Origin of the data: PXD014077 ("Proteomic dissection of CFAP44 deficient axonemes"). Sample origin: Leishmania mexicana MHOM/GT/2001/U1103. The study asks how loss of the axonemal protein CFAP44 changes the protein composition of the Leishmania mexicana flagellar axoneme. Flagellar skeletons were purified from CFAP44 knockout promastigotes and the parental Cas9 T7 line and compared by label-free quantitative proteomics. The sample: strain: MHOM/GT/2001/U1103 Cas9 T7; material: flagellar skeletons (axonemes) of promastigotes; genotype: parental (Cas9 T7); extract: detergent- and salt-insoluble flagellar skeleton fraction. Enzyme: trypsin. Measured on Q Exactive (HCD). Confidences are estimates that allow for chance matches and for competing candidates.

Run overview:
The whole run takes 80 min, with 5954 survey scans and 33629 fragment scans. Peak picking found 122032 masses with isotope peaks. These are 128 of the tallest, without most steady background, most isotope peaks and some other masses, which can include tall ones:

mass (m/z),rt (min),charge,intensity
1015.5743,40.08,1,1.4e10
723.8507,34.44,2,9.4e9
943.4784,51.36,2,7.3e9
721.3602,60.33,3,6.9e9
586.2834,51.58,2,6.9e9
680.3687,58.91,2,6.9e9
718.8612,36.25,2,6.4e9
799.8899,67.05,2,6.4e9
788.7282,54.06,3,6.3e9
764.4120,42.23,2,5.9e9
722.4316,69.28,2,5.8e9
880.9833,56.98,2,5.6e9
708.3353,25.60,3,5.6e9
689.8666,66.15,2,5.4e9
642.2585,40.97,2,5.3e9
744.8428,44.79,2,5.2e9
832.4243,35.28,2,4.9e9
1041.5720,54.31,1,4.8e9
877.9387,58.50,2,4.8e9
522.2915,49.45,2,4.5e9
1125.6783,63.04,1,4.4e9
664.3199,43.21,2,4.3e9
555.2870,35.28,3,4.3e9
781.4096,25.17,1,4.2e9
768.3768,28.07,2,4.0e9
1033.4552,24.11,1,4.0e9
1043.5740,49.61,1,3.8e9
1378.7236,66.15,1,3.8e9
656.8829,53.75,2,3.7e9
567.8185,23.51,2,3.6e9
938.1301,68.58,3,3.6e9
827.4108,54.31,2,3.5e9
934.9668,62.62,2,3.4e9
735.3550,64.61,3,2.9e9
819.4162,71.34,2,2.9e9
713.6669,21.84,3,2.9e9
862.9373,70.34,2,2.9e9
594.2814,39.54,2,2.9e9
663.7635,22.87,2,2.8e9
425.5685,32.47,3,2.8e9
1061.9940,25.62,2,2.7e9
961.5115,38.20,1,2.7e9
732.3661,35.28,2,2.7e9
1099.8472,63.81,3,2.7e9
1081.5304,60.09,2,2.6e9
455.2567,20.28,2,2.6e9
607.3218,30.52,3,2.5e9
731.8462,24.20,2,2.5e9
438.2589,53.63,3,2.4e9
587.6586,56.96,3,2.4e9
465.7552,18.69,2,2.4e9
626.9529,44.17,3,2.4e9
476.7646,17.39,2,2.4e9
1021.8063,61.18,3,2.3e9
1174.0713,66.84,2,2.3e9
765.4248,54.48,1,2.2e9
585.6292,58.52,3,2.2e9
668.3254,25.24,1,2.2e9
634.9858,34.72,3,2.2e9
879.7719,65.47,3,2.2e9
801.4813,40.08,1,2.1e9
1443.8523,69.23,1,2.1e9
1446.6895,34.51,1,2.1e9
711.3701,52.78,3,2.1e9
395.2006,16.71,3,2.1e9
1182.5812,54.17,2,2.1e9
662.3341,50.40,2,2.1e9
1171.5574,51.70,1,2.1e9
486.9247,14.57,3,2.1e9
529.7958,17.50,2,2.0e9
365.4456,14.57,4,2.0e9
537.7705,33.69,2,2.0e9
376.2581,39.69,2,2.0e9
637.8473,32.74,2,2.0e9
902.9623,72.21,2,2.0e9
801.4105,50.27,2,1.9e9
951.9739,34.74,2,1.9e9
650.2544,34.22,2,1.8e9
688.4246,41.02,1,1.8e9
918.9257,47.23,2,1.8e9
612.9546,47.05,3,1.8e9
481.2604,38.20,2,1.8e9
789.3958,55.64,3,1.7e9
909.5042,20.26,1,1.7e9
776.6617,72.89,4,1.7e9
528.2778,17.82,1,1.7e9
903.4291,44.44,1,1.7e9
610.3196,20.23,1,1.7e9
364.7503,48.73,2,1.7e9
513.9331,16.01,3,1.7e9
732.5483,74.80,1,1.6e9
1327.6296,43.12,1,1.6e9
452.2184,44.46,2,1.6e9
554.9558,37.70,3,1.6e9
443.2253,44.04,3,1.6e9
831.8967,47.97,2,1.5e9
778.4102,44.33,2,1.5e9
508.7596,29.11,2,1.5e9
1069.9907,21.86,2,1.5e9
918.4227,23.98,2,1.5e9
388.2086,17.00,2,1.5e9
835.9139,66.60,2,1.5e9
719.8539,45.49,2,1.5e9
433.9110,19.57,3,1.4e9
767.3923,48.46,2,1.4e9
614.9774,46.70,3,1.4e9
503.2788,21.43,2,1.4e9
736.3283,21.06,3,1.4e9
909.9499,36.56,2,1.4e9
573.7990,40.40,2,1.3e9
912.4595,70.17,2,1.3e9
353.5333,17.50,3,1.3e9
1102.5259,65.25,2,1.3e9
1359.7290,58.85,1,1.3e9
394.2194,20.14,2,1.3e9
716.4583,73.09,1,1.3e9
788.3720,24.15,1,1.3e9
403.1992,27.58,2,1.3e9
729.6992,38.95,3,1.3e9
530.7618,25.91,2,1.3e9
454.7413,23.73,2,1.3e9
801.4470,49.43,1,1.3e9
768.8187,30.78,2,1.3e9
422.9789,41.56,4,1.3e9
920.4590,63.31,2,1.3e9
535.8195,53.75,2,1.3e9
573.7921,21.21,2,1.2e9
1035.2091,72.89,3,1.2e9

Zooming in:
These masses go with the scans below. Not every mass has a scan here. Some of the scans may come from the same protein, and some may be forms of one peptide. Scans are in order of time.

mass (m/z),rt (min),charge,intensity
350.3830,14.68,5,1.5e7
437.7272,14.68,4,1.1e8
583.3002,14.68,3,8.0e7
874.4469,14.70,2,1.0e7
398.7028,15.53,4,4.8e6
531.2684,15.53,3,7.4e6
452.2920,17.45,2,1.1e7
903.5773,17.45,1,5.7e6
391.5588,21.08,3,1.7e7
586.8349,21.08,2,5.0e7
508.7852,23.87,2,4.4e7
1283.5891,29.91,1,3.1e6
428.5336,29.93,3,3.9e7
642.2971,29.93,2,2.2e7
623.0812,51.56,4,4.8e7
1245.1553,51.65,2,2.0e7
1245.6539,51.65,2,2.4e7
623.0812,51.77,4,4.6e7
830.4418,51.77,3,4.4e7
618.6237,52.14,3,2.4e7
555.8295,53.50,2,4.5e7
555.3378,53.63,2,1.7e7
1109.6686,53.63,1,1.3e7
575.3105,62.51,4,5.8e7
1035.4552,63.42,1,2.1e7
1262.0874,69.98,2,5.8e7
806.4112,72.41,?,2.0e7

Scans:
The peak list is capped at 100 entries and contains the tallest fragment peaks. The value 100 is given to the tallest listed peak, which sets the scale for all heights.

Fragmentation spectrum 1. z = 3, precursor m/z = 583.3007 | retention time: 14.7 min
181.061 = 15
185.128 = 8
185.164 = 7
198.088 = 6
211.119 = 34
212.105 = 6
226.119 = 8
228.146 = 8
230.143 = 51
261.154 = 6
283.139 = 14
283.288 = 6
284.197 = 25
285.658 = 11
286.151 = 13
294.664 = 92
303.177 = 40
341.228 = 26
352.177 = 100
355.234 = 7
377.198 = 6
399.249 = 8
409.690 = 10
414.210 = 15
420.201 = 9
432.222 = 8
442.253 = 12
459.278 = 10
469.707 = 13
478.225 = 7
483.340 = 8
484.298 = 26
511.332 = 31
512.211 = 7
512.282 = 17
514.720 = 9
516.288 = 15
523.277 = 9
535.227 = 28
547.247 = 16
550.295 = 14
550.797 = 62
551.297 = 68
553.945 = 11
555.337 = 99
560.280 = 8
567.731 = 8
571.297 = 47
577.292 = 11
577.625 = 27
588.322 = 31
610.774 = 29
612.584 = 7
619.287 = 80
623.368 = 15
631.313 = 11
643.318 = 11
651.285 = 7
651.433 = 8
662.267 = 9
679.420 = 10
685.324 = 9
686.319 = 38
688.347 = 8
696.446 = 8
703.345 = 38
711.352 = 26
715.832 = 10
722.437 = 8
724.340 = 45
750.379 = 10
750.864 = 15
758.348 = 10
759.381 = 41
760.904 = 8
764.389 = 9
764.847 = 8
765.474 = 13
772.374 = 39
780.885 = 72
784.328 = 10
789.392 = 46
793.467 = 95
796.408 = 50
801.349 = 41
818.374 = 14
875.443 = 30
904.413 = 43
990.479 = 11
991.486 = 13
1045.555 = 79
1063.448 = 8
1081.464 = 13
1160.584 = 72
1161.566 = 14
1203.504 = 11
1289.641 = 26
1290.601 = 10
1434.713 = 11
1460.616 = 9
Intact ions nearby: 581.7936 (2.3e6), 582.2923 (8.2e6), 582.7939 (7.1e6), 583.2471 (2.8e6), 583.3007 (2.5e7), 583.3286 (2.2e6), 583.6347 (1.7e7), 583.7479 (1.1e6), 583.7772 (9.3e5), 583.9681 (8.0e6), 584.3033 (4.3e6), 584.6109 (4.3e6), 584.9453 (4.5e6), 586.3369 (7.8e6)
Peptide: AVLARPANHDDEQRR (0.98)
From: EF-hand domain-containing protein (LMXM_08_1120, E9AMI2)
Annotation:
352.177 y5++
793.467 b8
294.664 y4++
619.287 y10++
1045.555 b10
780.885 y13-NH3++
1160.584 b11
230.143 y3++
571.297 y4-NH3
789.392 y13++
724.340 y12-NH3++
801.349 y6-NH3
686.319 y5-NH3
703.345 y5
511.332 b5
588.322 y4
610.774 y10-NH3++
535.227 internal PANHD
577.625 p-NH3+++
341.228 internal LAR
284.197 b3
414.210 internal EQR
818.374 y6
283.139 internal PAN
286.151 y4-NH3++
765.474 a8
469.707 y7-NH3++
442.253 y3-NH3
285.658 y4-H2O++
577.292 p-H2O+++
679.420 b7
409.690 y6++
459.278 y3
523.277 b10++
420.201 internal PANH
483.340 a5
228.146 internal AR
651.433 a7
185.128 internal LA
355.234 b4
478.225 y7++

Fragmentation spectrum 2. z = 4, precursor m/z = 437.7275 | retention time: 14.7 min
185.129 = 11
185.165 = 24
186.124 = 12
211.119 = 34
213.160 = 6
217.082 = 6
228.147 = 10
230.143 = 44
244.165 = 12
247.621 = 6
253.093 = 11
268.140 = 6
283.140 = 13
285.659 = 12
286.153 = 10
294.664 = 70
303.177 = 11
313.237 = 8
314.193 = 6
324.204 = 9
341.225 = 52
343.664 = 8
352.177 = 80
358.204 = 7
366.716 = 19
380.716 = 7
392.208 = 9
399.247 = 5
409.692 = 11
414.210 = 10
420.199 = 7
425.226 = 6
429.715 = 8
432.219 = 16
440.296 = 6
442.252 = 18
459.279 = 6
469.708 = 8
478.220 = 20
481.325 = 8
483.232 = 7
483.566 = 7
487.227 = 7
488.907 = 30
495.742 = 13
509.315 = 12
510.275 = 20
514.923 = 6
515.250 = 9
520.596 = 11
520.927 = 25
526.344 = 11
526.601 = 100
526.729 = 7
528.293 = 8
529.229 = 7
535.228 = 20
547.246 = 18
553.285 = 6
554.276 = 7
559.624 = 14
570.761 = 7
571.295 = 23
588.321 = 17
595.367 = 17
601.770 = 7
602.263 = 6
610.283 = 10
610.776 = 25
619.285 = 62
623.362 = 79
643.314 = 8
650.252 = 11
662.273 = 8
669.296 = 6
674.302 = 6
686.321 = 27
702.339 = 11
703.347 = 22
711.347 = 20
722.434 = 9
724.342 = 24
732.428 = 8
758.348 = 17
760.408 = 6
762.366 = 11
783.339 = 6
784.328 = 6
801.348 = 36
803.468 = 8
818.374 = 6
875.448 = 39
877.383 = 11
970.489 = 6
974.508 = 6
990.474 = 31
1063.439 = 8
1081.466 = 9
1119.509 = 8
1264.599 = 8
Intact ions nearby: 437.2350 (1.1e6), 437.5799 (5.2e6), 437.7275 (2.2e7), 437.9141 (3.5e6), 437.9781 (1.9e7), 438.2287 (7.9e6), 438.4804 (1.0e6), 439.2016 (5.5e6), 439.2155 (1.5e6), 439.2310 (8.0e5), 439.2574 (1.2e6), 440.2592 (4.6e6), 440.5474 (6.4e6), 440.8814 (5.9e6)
Same neutral mass as scan 1, at another charge and at about the same time. Recurring here: scan 1's y4, y4++, y5, y5++, y6, y6++, y7++ and y10++.
Peptide: AVLARPANHDDEQRR (0.99)
From: EF-hand domain-containing protein (LMXM_08_1120, E9AMI2)
Annotation:
526.601 y13+++
352.177 y5++
294.664 y4++
619.285 y10++
230.143 y3++
801.348 y6-NH3
488.907 y12+++
686.321 y5-NH3
610.776 y10-NH3++
185.165 internal VL-CO
724.342 y12-NH3++
571.295 y4-NH3
703.347 y5
535.228 internal PANHD
478.220 y7++
442.252 y3-NH3
588.321 y4
559.624 y14+++
283.140 internal PAN
285.659 y4-H2O++
253.093 internal HD
650.252 internal PANHDD
185.129 internal LA
409.692 y6++
610.283 y10-H2O++
286.153 y4-NH3++
228.147 internal AR
414.210 internal EQR
343.664 y5-NH3++
469.708 y7-NH3++
420.199 internal PANH
526.729 y8-NH3++
570.761 y9++
459.279 y3
818.374 y6
213.160 internal VL
314.193 y2-NH3
440.296 internal VLAR

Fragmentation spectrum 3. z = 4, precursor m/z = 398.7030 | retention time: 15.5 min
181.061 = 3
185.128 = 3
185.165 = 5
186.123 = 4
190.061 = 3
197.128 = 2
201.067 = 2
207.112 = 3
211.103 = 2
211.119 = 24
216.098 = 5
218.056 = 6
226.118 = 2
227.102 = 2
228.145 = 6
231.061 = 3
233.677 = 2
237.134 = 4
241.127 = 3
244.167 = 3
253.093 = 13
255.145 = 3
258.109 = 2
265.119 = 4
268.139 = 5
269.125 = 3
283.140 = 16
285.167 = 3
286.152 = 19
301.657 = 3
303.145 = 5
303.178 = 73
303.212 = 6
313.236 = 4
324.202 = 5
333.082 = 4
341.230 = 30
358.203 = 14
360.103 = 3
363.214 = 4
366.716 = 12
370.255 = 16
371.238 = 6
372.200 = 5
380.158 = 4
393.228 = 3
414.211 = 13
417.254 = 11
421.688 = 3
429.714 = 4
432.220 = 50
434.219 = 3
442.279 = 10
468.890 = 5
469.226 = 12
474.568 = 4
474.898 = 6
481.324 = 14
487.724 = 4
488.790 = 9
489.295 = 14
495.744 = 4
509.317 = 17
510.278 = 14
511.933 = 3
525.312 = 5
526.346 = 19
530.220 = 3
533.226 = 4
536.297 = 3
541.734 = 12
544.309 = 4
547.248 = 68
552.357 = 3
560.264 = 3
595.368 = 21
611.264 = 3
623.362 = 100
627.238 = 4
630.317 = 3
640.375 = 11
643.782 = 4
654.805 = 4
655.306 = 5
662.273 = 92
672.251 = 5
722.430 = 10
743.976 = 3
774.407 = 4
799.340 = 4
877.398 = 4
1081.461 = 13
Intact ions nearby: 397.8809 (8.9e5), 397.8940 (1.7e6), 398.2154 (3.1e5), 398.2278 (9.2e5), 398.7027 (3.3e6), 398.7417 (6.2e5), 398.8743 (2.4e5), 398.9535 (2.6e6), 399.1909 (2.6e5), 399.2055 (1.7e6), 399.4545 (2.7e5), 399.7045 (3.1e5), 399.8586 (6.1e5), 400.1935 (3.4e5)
Against scan 1, this peptide measures about 156.10 Da lighter. Moved by the same mass: that scan's y3 to 303.178 (y2 here), y4 to 432.220 (y3 here), y5 to 547.248 (y4 here), y6 to 662.273 (y5 here).
Peptide: AVLARPANHDDEQR (0.99)
From: EF-hand domain-containing protein (LMXM_08_1120, E9AMI2)
Annotation:
662.273 y5
303.178 y2
547.248 y4
432.220 y3
341.230 internal LAR
286.152 y2-NH3
283.140 internal PAN
1081.461 y9
414.211 y3-H2O
474.898 y12+++ iso1
655.306 y11++ iso1
654.805 y11++
799.340 y6
474.568 y12+++
265.119 y4-H2O++
285.167 y2-H2O
530.220 y4-NH3
360.103 internal DDE

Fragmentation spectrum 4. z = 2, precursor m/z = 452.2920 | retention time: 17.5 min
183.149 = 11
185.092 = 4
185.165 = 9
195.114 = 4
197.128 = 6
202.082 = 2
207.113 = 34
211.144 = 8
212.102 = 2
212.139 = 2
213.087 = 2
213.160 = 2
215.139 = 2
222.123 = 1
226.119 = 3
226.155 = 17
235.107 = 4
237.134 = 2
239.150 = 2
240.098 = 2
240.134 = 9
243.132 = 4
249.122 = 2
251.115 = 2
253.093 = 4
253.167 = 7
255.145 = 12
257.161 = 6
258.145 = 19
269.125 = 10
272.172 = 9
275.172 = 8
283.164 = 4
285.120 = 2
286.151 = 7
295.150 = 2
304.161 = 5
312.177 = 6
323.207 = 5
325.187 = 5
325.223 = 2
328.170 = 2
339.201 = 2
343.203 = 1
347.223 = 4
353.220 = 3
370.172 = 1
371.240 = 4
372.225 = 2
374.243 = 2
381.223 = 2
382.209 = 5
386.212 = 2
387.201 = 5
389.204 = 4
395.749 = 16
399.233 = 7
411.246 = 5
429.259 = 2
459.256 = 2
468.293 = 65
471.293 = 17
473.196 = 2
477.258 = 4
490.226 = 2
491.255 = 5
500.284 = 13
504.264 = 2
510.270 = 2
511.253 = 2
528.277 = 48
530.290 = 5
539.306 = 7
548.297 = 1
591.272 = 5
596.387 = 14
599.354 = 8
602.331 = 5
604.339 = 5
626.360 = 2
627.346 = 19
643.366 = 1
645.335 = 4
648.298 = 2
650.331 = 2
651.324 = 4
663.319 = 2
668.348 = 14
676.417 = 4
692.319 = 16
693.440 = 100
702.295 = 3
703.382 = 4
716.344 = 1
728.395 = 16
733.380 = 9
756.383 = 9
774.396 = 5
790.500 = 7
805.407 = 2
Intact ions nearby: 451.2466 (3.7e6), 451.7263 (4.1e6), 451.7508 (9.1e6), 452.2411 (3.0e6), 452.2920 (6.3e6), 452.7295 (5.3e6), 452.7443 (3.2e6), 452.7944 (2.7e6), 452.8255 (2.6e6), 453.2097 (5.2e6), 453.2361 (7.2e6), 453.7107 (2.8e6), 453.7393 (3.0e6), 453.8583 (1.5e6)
Peptide: IPPKPVPR (0.99)
From: EF-hand domain-containing protein (LMXM_08_1120, E9AMI2)
Annotation:
693.440 y6
468.293 y4
395.749 y7++
596.387 y5
255.145 y2-NH3
183.149 a2
272.172 y2
211.144 b2
790.500 y7
323.207 internal PPK
347.223 y6++
371.240 y3
676.417 y6-NH3
325.223 internal KPV
Apparently also in the isolation window: ERLEVEK (2+), giving b2 286.151, b3 399.233, y4 504.264, b4 528.277, b5 627.346, b6 756.383

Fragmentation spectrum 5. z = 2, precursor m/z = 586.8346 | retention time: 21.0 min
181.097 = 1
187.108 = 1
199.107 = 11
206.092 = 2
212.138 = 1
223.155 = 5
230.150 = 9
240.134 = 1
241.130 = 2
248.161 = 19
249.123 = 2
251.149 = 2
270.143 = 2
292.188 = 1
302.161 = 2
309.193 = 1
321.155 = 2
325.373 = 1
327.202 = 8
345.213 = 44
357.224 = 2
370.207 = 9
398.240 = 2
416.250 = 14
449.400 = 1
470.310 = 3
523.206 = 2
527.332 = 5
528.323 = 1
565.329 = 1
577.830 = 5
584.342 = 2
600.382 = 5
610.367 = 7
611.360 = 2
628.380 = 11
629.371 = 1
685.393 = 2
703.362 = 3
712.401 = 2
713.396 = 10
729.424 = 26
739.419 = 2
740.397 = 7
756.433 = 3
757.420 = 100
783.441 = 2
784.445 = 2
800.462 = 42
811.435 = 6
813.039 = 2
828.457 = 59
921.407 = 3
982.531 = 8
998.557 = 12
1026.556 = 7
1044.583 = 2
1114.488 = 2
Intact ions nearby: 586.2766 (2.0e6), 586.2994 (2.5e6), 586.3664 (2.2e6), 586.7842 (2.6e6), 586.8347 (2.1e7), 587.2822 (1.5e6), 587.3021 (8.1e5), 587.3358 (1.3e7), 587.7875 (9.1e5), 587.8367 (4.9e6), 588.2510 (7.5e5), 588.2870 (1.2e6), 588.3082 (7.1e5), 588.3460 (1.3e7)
Peptide: RTVLGTEAPTK (0.99)
From: EF-hand domain-containing protein (LMXM_08_1120, E9AMI2)
Annotation:
757.420 b7
828.457 b8
345.213 y3
800.462 a8
729.424 a7
248.161 y2
416.250 y4
998.557 y10-H2O
628.380 b6
199.107 internal PT
230.150 y2-H2O
370.207 b7-H2O++
327.202 y3-H2O
740.397 b7-NH3
1026.556 b10
610.367 b6-H2O
811.435 b8-NH3
527.332 b5
577.830 p-H2O++
600.382 a6
703.362 y7
470.310 b4
241.130 b2-NH3
270.143 internal APT
357.224 b3
398.240 y4-H2O
181.097 internal PT-H2O

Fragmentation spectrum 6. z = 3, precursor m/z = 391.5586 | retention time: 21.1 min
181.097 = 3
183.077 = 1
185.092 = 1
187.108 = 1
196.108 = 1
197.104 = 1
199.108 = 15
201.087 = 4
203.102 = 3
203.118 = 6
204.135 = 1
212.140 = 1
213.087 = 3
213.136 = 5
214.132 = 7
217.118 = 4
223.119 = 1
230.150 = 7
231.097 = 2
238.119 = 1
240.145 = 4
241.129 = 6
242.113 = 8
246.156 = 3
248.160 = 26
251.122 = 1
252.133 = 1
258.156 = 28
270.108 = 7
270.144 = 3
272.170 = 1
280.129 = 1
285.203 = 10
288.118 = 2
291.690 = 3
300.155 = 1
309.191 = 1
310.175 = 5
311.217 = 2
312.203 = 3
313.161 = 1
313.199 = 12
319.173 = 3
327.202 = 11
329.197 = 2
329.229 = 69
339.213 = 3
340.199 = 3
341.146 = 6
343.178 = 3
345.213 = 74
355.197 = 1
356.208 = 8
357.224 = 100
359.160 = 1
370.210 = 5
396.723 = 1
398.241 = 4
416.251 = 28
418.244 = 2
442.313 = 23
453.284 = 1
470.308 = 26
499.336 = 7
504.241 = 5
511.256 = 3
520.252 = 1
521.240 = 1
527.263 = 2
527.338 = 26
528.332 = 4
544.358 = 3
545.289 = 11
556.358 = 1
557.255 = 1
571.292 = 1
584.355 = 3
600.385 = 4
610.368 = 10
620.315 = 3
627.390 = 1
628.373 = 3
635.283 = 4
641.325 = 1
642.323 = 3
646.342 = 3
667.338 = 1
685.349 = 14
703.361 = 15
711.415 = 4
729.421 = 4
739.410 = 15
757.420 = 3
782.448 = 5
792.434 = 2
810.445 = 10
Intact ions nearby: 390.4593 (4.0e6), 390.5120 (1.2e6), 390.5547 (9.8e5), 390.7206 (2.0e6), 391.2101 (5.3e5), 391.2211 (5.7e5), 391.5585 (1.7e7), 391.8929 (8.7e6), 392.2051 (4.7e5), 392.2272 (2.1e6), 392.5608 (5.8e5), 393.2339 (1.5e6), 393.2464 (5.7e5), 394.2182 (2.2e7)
Same neutral mass as scan 5, in a different charge state and at about the same time. The peaks in common include that scan's b3, b4, b6, b7, y2, y3, y4 and y7.
Peptide: RTVLGTEAPTK (0.99)
From: EF-hand domain-containing protein (LMXM_08_1120, E9AMI2)
Annotation:
357.224 b3
345.213 y3
329.229 a3
416.251 y4
258.156 b2
248.160 y2
470.308 b4
442.313 a4
739.410 b7-H2O
199.108 internal PT
703.361 y7
685.349 y7-H2O
327.202 y3-H2O
545.289 y5
610.368 b6-H2O
810.445 b8-H2O
230.150 y2-H2O
270.108 internal GTE-H2O
241.129 b2-NH3
370.210 b7-H2O++
398.241 y4-H2O
600.385 a6
240.145 b2-H2O
729.421 a7
201.087 internal EA
343.178 y7-H2O++
757.420 b7
628.373 b6
181.097 internal PT-H2O
213.087 internal TE-H2O
203.102 internal TE-CO
340.199 b3-NH3
270.144 internal APT
646.342 y6
339.213 b3-H2O
288.118 internal GTE
231.097 internal TE
453.284 b4-NH3
252.133 internal APT-H2O
183.077 internal EA-H2O

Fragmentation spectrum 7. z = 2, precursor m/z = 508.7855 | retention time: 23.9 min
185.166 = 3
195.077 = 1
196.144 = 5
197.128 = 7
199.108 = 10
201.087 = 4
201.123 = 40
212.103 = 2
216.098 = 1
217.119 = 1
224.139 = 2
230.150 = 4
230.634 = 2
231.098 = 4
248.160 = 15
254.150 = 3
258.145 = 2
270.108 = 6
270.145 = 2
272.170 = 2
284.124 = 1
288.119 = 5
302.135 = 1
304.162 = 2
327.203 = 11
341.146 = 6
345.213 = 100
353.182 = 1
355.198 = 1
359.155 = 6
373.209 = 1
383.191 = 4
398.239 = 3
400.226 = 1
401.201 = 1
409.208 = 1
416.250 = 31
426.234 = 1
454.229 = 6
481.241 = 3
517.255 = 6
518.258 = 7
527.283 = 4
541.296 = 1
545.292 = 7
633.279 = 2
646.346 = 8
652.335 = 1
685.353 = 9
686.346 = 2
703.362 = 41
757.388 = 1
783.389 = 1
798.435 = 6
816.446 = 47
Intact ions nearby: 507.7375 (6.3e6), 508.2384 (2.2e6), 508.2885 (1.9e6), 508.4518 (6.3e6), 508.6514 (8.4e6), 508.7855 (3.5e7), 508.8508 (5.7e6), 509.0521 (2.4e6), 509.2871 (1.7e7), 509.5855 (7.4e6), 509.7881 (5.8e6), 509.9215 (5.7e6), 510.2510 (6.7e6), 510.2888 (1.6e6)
Against scan 6, this peptide measures about 156.10 Da lighter. Recurring here: scan 6's y2, y3, y4, y5, y6 and y7. Shifted by that mass: that scan's b3 to 201.123 (b2 here).
Peptide: TVLGTEAPTK (0.99)
From: EF-hand domain-containing protein (LMXM_08_1120, E9AMI2)
Annotation:
345.213 y3
816.446 y8
703.362 y7
201.123 b2
416.250 y4
248.160 y2
327.203 y3-H2O
199.108 internal PT
685.353 y7-H2O
646.346 y6
545.292 y5
270.108 internal GTE-H2O
359.155 internal GTEA
798.435 y8-H2O
288.119 internal GTE
201.087 internal EA
230.150 y2-H2O
527.283 y5-H2O
231.098 internal TE
398.239 y4-H2O
270.145 internal APT
284.124 internal TEA-H2O
302.135 internal TEA
401.201 internal LGTE

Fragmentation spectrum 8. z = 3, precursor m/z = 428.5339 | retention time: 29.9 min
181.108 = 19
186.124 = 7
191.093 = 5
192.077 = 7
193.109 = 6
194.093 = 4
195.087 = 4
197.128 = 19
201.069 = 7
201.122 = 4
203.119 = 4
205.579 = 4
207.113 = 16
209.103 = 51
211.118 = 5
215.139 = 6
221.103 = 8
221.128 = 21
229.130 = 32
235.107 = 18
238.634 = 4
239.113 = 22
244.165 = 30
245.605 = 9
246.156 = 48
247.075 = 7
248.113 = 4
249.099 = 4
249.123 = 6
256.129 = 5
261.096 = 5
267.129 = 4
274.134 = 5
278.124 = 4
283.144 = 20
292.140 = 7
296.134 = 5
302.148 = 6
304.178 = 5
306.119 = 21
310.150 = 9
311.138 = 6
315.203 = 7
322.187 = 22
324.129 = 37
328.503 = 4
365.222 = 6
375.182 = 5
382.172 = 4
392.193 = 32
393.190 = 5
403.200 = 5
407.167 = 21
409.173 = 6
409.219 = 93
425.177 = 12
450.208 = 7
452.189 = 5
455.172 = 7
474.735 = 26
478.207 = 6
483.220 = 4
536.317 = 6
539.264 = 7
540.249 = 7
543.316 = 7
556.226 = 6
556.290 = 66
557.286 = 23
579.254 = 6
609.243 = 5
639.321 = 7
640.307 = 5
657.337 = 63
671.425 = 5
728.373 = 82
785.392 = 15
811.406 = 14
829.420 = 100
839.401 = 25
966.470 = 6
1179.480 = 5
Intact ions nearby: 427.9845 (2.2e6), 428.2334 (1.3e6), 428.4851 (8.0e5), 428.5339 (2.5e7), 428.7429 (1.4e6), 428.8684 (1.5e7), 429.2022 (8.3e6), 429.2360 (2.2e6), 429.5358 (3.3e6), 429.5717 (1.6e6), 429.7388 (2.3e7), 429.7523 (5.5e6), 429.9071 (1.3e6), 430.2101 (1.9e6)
Peptide: MDAHTATFYAR (0.99)
From: EF-hand domain-containing protein (LMXM_08_1120, E9AMI2)
Annotation:
829.420 y7
409.219 y3
728.373 y6
556.290 y4
657.337 y5
209.103 internal AH
246.156 y2
324.129 internal DAH
392.193 y3-NH3
229.130 y2-NH3
474.735 y8-H2O++
239.113 internal HT
221.128 internal TF-CO
283.144 internal FY-CO
181.108 internal AH-CO
235.107 internal YA
207.113 internal YA-CO
811.406 y7-H2O
425.177 internal DAHT
310.150 internal AHT
221.103 internal HT-H2O
539.264 y4-NH3
639.321 y5-H2O
292.140 internal AHT-H2O
247.075 b2
455.172 b4
249.123 internal TF
311.138 internal FY
640.307 y5-NH3
211.118 internal HT-CO
609.243 b6-H2O

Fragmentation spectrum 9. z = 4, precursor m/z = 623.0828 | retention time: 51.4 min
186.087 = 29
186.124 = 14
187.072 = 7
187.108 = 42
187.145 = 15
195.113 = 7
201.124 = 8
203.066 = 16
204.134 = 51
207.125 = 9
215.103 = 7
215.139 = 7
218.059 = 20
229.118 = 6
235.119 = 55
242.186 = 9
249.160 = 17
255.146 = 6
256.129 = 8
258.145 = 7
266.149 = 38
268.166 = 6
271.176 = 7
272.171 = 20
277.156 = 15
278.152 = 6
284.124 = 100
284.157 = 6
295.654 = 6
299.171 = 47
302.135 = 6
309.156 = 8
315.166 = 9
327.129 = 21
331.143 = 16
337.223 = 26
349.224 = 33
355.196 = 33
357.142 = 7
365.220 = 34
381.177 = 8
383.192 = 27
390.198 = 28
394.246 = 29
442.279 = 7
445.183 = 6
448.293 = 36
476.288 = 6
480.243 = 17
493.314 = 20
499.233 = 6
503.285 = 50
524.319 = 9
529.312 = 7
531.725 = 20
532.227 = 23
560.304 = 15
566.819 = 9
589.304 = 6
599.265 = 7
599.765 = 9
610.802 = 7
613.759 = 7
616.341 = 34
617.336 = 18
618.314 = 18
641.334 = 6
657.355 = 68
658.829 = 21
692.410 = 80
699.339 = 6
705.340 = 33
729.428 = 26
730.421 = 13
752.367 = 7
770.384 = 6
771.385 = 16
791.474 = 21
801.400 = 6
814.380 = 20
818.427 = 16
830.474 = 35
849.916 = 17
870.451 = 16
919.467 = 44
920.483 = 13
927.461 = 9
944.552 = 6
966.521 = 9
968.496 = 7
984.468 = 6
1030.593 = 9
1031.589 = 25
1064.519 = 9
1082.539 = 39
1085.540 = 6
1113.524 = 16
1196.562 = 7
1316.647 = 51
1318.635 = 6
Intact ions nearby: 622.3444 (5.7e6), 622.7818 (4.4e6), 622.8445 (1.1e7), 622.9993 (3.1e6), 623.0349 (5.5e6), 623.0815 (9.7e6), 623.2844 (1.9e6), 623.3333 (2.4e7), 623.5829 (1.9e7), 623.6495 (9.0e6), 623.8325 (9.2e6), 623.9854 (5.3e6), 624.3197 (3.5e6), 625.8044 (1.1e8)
Peptide: NALKPPAVPGEVPHYTLSDLGEGK (0.99)
From: EF-hand domain-containing protein (LMXM_08_1120, E9AMI2)
Annotation:
284.124 internal PGE
692.410 b7
1316.647 y12
204.134 y2
503.285 y5
299.171 b3
919.467 y9
187.108 y2-NH3
1082.539 y10
266.149 internal PPA
365.220 internal PPAV
705.340 y7
186.087 b2
394.246 internal KPPA
390.198 y4
383.192 internal VPGE
791.474 b8
658.829 y12++
618.314 y6
480.243 internal PGEVP
849.916 y16++
818.427 y8
186.124 y2-H2O
315.166 y3-H2O
524.319 b5
1064.519 y10-H2O
271.176 a3
268.166 internal PAV
801.400 y15++
499.233 internal PHYT

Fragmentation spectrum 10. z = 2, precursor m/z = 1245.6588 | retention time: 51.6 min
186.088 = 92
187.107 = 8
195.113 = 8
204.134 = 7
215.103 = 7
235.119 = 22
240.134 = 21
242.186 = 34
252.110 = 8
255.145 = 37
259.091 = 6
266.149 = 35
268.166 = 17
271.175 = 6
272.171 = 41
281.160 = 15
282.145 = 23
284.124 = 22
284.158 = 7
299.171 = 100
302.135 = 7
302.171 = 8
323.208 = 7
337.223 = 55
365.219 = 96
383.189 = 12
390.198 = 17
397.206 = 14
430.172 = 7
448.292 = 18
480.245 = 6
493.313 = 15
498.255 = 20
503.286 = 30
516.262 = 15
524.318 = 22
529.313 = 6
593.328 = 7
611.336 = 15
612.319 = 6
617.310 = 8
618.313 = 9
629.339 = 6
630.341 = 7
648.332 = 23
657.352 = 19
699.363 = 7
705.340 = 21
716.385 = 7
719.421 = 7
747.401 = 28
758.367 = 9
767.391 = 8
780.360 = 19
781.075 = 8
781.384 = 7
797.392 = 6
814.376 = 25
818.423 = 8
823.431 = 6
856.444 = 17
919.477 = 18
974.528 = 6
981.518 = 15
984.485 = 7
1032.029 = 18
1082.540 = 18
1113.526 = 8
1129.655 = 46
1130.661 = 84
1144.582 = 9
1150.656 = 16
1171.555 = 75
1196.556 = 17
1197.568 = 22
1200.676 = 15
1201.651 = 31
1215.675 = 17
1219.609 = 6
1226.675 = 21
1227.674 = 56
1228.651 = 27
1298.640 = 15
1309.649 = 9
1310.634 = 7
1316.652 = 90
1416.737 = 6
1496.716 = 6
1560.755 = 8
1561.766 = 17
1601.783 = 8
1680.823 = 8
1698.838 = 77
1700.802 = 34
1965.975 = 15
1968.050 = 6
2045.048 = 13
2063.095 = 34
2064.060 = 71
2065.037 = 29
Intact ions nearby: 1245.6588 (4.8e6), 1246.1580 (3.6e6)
Peptide: NALKPPAVPGEVPHYTLSDLGEGK with an M+1 precursor (0.99)
From: EF-hand domain-containing protein (LMXM_08_1120, E9AMI2)
Annotation:
299.171 b3
365.219 internal PPAV
186.088 b2
1316.652 y12
1698.838 y16
266.149 internal PPA
503.286 y5
282.145 b3-NH3
284.124 internal PGE
524.318 b5
705.340 y7
1032.029 y20++
919.477 y9
1082.540 y10
268.166 internal PAV
390.198 y4
1965.975 y19
281.160 b3-H2O
1298.640 y12-H2O
2045.048 y20-H2O
618.313 y6
818.423 y8
302.171 internal TLS
1680.823 y16-H2O
1601.783 y15
187.107 y2-NH3
617.310 internal PGEVPH
323.208 internal KPP
699.363 y13-H2O++
204.134 y2
612.319 internal PHYTL
271.175 a3
480.245 internal PGEVP
1219.609 y11

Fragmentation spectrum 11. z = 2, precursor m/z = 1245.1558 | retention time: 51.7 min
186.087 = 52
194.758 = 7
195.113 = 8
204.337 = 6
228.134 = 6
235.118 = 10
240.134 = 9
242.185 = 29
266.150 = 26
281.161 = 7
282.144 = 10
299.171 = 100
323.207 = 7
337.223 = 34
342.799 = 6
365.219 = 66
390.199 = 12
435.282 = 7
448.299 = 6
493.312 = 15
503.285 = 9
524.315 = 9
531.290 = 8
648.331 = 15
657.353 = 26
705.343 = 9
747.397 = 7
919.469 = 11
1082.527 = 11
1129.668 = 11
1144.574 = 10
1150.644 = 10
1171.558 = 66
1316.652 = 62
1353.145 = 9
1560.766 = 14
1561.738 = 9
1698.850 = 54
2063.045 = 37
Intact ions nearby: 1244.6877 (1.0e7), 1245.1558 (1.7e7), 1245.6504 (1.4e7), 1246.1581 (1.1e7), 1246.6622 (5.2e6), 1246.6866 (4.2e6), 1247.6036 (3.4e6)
The same neutral mass as scan 9, at another charge and at about the same time. The peaks in common include scan 9's b3, b5, y4, y5, y7, y9, y10 and y12.
Peptide: NALKPPAVPGEVPHYTLSDLGEGK (0.90)
From: EF-hand domain-containing protein (LMXM_08_1120, E9AMI2)
Annotation:
299.171 b3
365.219 internal PPAV
1316.652 y12
1698.850 y16
186.087 b2
2063.045 y20
242.185 internal LK
266.150 internal PPA
390.199 y4
1082.527 y10
919.469 y9
282.144 b3-NH3
235.118 internal PH
503.285 y5
524.315 b5
705.343 y7
195.113 internal PP
323.207 internal KPP
281.161 b3-H2O

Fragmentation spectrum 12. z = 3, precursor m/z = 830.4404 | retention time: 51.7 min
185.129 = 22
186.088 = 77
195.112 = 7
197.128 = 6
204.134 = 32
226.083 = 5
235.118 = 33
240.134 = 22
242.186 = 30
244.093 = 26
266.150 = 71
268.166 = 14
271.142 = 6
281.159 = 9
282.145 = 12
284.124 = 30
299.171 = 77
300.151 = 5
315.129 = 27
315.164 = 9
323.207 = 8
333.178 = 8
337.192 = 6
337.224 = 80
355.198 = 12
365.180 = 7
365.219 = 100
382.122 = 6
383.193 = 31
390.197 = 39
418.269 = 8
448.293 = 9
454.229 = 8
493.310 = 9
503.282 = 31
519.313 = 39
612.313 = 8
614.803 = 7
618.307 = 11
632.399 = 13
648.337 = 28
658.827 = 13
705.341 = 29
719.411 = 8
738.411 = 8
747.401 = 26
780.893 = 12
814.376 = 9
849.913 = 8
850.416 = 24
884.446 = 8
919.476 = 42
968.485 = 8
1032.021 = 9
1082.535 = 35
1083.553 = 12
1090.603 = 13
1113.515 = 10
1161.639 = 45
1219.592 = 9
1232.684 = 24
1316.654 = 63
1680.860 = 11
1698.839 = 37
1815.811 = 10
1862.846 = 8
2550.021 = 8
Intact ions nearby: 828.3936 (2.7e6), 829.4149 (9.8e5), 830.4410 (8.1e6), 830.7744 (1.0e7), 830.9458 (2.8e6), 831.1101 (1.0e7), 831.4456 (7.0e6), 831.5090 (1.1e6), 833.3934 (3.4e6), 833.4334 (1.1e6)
Same neutral mass as scan 11, in a different charge state and at about the same time. Recurring here: that scan's b3, y4, y5, y7, y9, y10, y12 and y16.
Peptide: NALKPPAVPGEVPHYTLSDLGEGK (0.99)
From: EF-hand domain-containing protein (LMXM_08_1120, E9AMI2)
Annotation:
365.219 internal PPAV
299.171 b3
186.088 b2
266.150 internal PPA
1316.654 y12
919.476 y9
390.197 y4
1698.839 y16
1082.535 y10
204.134 y2
503.282 y5
383.193 internal VPGE
284.124 internal PGE
705.341 y7
244.093 internal GEG
268.166 internal PAV
658.827 y12++
282.145 b3-NH3
618.307 y6
1032.021 y20++
1219.592 y11
315.164 y3-H2O
281.159 b3-H2O
849.913 y16++
612.313 internal PHYTL
333.178 y3
323.207 internal KPP
226.083 internal GEG-H2O
Apparently also in the isolation window: LADQAAEDTILTTGIK (2+), giving b2 185.129, y4 418.269, y5 519.313, y6 632.399, y10 1090.603, y11 1161.639

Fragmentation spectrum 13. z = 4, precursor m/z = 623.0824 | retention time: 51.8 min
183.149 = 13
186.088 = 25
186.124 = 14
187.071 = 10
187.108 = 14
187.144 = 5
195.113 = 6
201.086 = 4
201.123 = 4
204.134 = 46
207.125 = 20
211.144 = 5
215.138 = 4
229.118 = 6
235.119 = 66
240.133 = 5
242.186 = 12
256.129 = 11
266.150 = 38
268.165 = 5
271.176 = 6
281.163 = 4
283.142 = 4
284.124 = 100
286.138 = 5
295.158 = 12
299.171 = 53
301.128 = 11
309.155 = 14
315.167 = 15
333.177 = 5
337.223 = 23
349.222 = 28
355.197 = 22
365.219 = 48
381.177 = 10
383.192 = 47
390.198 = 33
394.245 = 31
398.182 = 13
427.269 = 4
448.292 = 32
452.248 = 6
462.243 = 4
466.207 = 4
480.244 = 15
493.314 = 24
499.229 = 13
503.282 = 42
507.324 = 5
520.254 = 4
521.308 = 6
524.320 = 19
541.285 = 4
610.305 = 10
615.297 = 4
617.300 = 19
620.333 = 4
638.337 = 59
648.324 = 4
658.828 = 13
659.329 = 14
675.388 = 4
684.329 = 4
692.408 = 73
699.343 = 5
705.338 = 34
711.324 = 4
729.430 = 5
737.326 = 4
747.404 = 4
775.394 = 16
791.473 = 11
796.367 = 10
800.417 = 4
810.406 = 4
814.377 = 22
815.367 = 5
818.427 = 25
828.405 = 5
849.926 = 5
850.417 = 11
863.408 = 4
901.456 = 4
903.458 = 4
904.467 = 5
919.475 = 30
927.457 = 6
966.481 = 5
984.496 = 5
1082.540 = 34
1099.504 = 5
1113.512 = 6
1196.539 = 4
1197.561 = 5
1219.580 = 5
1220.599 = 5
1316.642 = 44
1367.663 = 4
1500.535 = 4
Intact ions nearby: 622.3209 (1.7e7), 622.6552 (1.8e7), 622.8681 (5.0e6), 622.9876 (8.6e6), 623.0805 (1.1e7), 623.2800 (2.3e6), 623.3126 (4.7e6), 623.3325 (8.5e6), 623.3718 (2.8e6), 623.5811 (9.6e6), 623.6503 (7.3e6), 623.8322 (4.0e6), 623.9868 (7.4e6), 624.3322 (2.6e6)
The same neutral mass as scan 12, at another charge and at about the same time. Shared peaks include that scan's y4, y5, y7, y9, y10, y12, y12++ and y16++.
Peptide: NALKPPAVPGEVPHYTLSDLGEGK (0.99)
From: EF-hand domain-containing protein (LMXM_08_1120, E9AMI2)
Annotation:
284.124 internal PGE
692.408 b7
299.171 b3
365.219 internal PPAV
383.192 internal VPGE
204.134 y2
1316.642 y12
503.282 y5
266.150 internal PPA
705.338 y7
1082.540 y10
390.198 y4
394.245 internal KPPA
919.475 y9
186.088 b2
818.427 y8
524.320 b5
617.300 internal PGEVPH
480.244 internal PGEVP
315.167 y3-H2O
659.329 y12++ iso1
186.124 y2-H2O
187.108 y2-NH3
398.182 internal PHY
658.828 y12++
499.229 internal PHYT
791.473 b8
610.305 y11++
271.176 a3
286.138 internal GEV
333.177 y3
849.926 y16++
699.343 internal PHYTLS
281.163 b3-H2O
800.417 y8-H2O
675.388 b7-NH3
901.456 y9-H2O
427.269 b4
Apparently also in the isolation window: LPGFSFAELQHPATHGR (3+), giving b2 211.144, b3 268.165, y5 541.285, y6 638.337, y7 775.394, y8 903.458

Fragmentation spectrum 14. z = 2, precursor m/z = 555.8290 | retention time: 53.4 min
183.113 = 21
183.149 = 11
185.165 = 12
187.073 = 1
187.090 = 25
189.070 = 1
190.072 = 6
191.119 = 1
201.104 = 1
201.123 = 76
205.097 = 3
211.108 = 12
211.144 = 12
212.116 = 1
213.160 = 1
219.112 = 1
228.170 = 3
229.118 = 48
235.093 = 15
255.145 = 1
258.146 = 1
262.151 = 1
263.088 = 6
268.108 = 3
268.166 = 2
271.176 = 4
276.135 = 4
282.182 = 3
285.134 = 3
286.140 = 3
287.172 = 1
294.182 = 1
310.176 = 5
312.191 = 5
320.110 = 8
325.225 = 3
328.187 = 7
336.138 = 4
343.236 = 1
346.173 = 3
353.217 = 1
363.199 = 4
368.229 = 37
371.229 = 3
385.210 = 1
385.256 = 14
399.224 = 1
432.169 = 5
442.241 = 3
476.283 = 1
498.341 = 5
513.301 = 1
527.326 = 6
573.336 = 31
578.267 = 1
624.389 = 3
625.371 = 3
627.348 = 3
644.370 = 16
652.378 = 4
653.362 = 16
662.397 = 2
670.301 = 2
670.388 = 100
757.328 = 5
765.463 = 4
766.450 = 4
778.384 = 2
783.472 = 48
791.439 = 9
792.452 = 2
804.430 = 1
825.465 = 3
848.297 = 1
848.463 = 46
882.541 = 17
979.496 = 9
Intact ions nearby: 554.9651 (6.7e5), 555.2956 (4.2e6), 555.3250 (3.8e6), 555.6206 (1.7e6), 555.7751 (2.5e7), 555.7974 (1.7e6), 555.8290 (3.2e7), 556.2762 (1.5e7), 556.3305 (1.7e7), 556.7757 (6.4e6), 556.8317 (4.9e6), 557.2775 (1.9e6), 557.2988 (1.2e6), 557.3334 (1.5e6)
Peptide: EVVIN(deam)GLPLR (0.95)
From: EF-hand domain-containing protein (LMXM_08_1120, E9AMI2)
Annotation:
670.388 y6
201.123 a2
783.472 y7
229.118 b2
368.229 y3-NH3
882.541 y8
653.362 y6-NH3
385.256 y3
185.165 internal VI-CO
211.144 internal LP
211.108 b2-H2O
183.149 internal LP-CO
328.187 b3
310.176 b3-H2O
498.341 y4
271.176 y2-NH3
766.450 y7-NH3
286.140 internal IN(deam)G
268.166 internal GLP
213.160 internal VI
385.210 internal VIN(deam)G
399.224 internal IN(deam)GL

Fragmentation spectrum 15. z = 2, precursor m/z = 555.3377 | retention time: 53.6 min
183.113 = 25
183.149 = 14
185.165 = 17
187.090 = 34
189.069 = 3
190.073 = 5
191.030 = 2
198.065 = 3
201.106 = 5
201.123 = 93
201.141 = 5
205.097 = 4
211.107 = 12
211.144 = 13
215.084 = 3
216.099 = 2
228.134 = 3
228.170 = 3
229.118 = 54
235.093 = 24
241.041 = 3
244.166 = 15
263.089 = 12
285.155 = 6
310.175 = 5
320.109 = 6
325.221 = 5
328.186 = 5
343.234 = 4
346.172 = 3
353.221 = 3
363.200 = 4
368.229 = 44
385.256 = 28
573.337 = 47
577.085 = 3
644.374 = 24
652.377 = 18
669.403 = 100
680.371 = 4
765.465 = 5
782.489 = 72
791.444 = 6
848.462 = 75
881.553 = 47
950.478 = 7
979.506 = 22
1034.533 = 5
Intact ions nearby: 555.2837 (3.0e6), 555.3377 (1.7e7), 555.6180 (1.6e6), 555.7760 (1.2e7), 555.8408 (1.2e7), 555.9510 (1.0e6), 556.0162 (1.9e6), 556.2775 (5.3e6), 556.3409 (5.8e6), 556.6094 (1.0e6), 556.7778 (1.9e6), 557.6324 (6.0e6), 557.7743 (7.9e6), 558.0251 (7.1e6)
Against scan 14, the neutral mass is about 0.98 Da lighter. Recurring here: scan 14's b2, b3 and y3. Shifted by that mass: scan 14's y6 to 669.403, y7 to 782.489, y8 to 881.553.
Peptide: EVVINGLPLR (0.90)
From: EF-hand domain-containing protein (LMXM_08_1120, E9AMI2)
Annotation:
669.403 y6
201.123 a2
782.489 y7
229.118 b2
881.553 y8
368.229 y3-NH3
385.256 y3
652.377 y6-NH3
183.149 internal LP-CO
211.144 internal LP
211.107 b2-H2O
285.155 internal ING
310.175 b3-H2O
765.465 y7-NH3
328.186 b3
228.134 internal IN

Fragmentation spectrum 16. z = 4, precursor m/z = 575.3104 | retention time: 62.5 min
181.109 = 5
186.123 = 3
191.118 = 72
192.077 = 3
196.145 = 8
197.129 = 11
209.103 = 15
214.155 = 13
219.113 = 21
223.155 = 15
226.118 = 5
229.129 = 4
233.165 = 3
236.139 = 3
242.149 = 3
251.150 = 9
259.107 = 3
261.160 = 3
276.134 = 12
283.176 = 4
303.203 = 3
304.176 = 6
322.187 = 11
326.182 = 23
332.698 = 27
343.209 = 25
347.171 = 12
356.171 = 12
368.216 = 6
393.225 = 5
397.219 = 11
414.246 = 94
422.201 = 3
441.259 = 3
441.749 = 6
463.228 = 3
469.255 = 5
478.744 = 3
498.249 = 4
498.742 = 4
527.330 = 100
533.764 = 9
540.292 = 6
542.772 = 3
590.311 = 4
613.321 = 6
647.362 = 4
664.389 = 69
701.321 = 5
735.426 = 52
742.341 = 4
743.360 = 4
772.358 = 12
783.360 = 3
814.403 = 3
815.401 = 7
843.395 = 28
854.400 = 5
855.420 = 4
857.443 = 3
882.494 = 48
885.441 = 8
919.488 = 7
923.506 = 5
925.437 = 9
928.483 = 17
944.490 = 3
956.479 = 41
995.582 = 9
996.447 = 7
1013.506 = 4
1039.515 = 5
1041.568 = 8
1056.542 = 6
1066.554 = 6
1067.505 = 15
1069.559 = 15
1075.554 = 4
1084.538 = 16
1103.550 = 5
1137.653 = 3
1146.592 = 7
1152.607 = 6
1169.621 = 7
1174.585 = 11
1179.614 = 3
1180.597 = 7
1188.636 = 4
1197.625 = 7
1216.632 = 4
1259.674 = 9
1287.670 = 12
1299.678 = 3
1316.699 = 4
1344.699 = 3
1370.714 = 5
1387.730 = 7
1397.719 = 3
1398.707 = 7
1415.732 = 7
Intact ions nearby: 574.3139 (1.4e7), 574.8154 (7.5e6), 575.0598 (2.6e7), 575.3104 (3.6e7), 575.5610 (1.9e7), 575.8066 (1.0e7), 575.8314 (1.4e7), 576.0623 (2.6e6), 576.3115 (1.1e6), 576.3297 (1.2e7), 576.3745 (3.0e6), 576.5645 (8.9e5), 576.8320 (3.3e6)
Peptide: AFQITEDRGAAAAIFAHIAPAR with an M+1 precursor (0.99)
From: EF-hand domain-containing protein (LMXM_08_1120, E9AMI2)
Annotation:
527.330 y5
414.246 y4
191.118 a2
664.389 y6
735.426 y7
882.494 y8
332.698 y6++
343.209 y3
326.182 y3-NH3
219.113 b2
209.103 internal AH
223.155 internal HI-CO
214.155 internal QI-CO
356.171 internal FAH
347.171 b3
276.134 internal FQ
322.187 internal AHI
397.219 y4-NH3
995.582 y9
251.150 internal HI
1415.732 b14
1387.730 a14
919.488 y18++
1398.707 b14-NH3
613.321 y18+++
368.216 y7++
441.749 y8++
181.109 internal AH-CO
393.225 internal AHIA
469.255 internal IFAH
647.362 y6-NH3
229.129 y2-NH3
261.160 internal IF
1137.653 y11
233.165 internal IF-CO
242.149 internal QI
1397.719 b14-H2O

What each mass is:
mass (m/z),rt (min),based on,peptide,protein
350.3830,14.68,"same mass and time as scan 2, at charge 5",AVLARPANHDDEQRR,EF-hand domain-containing protein (E9AMI2)
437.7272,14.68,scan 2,AVLARPANHDDEQRR,EF-hand domain-containing protein (E9AMI2)
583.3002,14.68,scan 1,AVLARPANHDDEQRR,EF-hand domain-containing protein (E9AMI2)
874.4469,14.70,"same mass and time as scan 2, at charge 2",AVLARPANHDDEQRR,EF-hand domain-containing protein (E9AMI2)
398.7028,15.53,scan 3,AVLARPANHDDEQR,EF-hand domain-containing protein (E9AMI2)
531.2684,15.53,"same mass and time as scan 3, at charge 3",AVLARPANHDDEQR,EF-hand domain-containing protein (E9AMI2)
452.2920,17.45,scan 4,IPPKPVPR,EF-hand domain-containing protein (E9AMI2)
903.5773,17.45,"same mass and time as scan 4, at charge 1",IPPKPVPR,EF-hand domain-containing protein (E9AMI2)
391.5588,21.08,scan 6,RTVLGTEAPTK,EF-hand domain-containing protein (E9AMI2)
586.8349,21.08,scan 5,RTVLGTEAPTK,EF-hand domain-containing protein (E9AMI2)
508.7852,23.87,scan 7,TVLGTEAPTK,EF-hand domain-containing protein (E9AMI2)
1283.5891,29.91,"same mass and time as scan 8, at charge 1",MDAHTATFYAR,EF-hand domain-containing protein (E9AMI2)
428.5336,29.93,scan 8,MDAHTATFYAR,EF-hand domain-containing protein (E9AMI2)
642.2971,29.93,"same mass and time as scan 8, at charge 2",MDAHTATFYAR,EF-hand domain-containing protein (E9AMI2)
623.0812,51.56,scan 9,NALKPPAVPGEVPHYTLSDLGEGK,EF-hand domain-containing protein (E9AMI2)
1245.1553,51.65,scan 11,NALKPPAVPGEVPHYTLSDLGEGK,EF-hand domain-containing protein (E9AMI2)
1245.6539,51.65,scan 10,NALKPPAVPGEVPHYTLSDLGEGK with an M+1 precursor,EF-hand domain-containing protein (E9AMI2)
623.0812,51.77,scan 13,NALKPPAVPGEVPHYTLSDLGEGK,EF-hand domain-containing protein (E9AMI2)
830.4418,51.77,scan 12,NALKPPAVPGEVPHYTLSDLGEGK,EF-hand domain-containing protein (E9AMI2)
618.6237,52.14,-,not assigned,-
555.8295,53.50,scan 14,EVVIN(deam)GLPLR,EF-hand domain-containing protein (E9AMI2)
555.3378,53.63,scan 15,EVVINGLPLR,EF-hand domain-containing protein (E9AMI2)
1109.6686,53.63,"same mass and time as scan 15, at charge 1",EVVINGLPLR,EF-hand domain-containing protein (E9AMI2)
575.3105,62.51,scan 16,AFQITEDRGAAAAIFAHIAPAR with an M+1 precursor,EF-hand domain-containing protein (E9AMI2)
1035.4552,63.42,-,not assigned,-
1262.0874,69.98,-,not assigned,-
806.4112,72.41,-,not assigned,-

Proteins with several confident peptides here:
- Scans 1, 2, 3, 4, 5, 6, 7, 8, 9, 10, 11, 12, 13, 14, 15 and 16: 9 peptides of EF-hand domain-containing protein (LMXM_08_1120, E9AMI2). These scans cover residues 424-434, 484-498, 536-577, 581-591 and 661-682 of its 861 residues.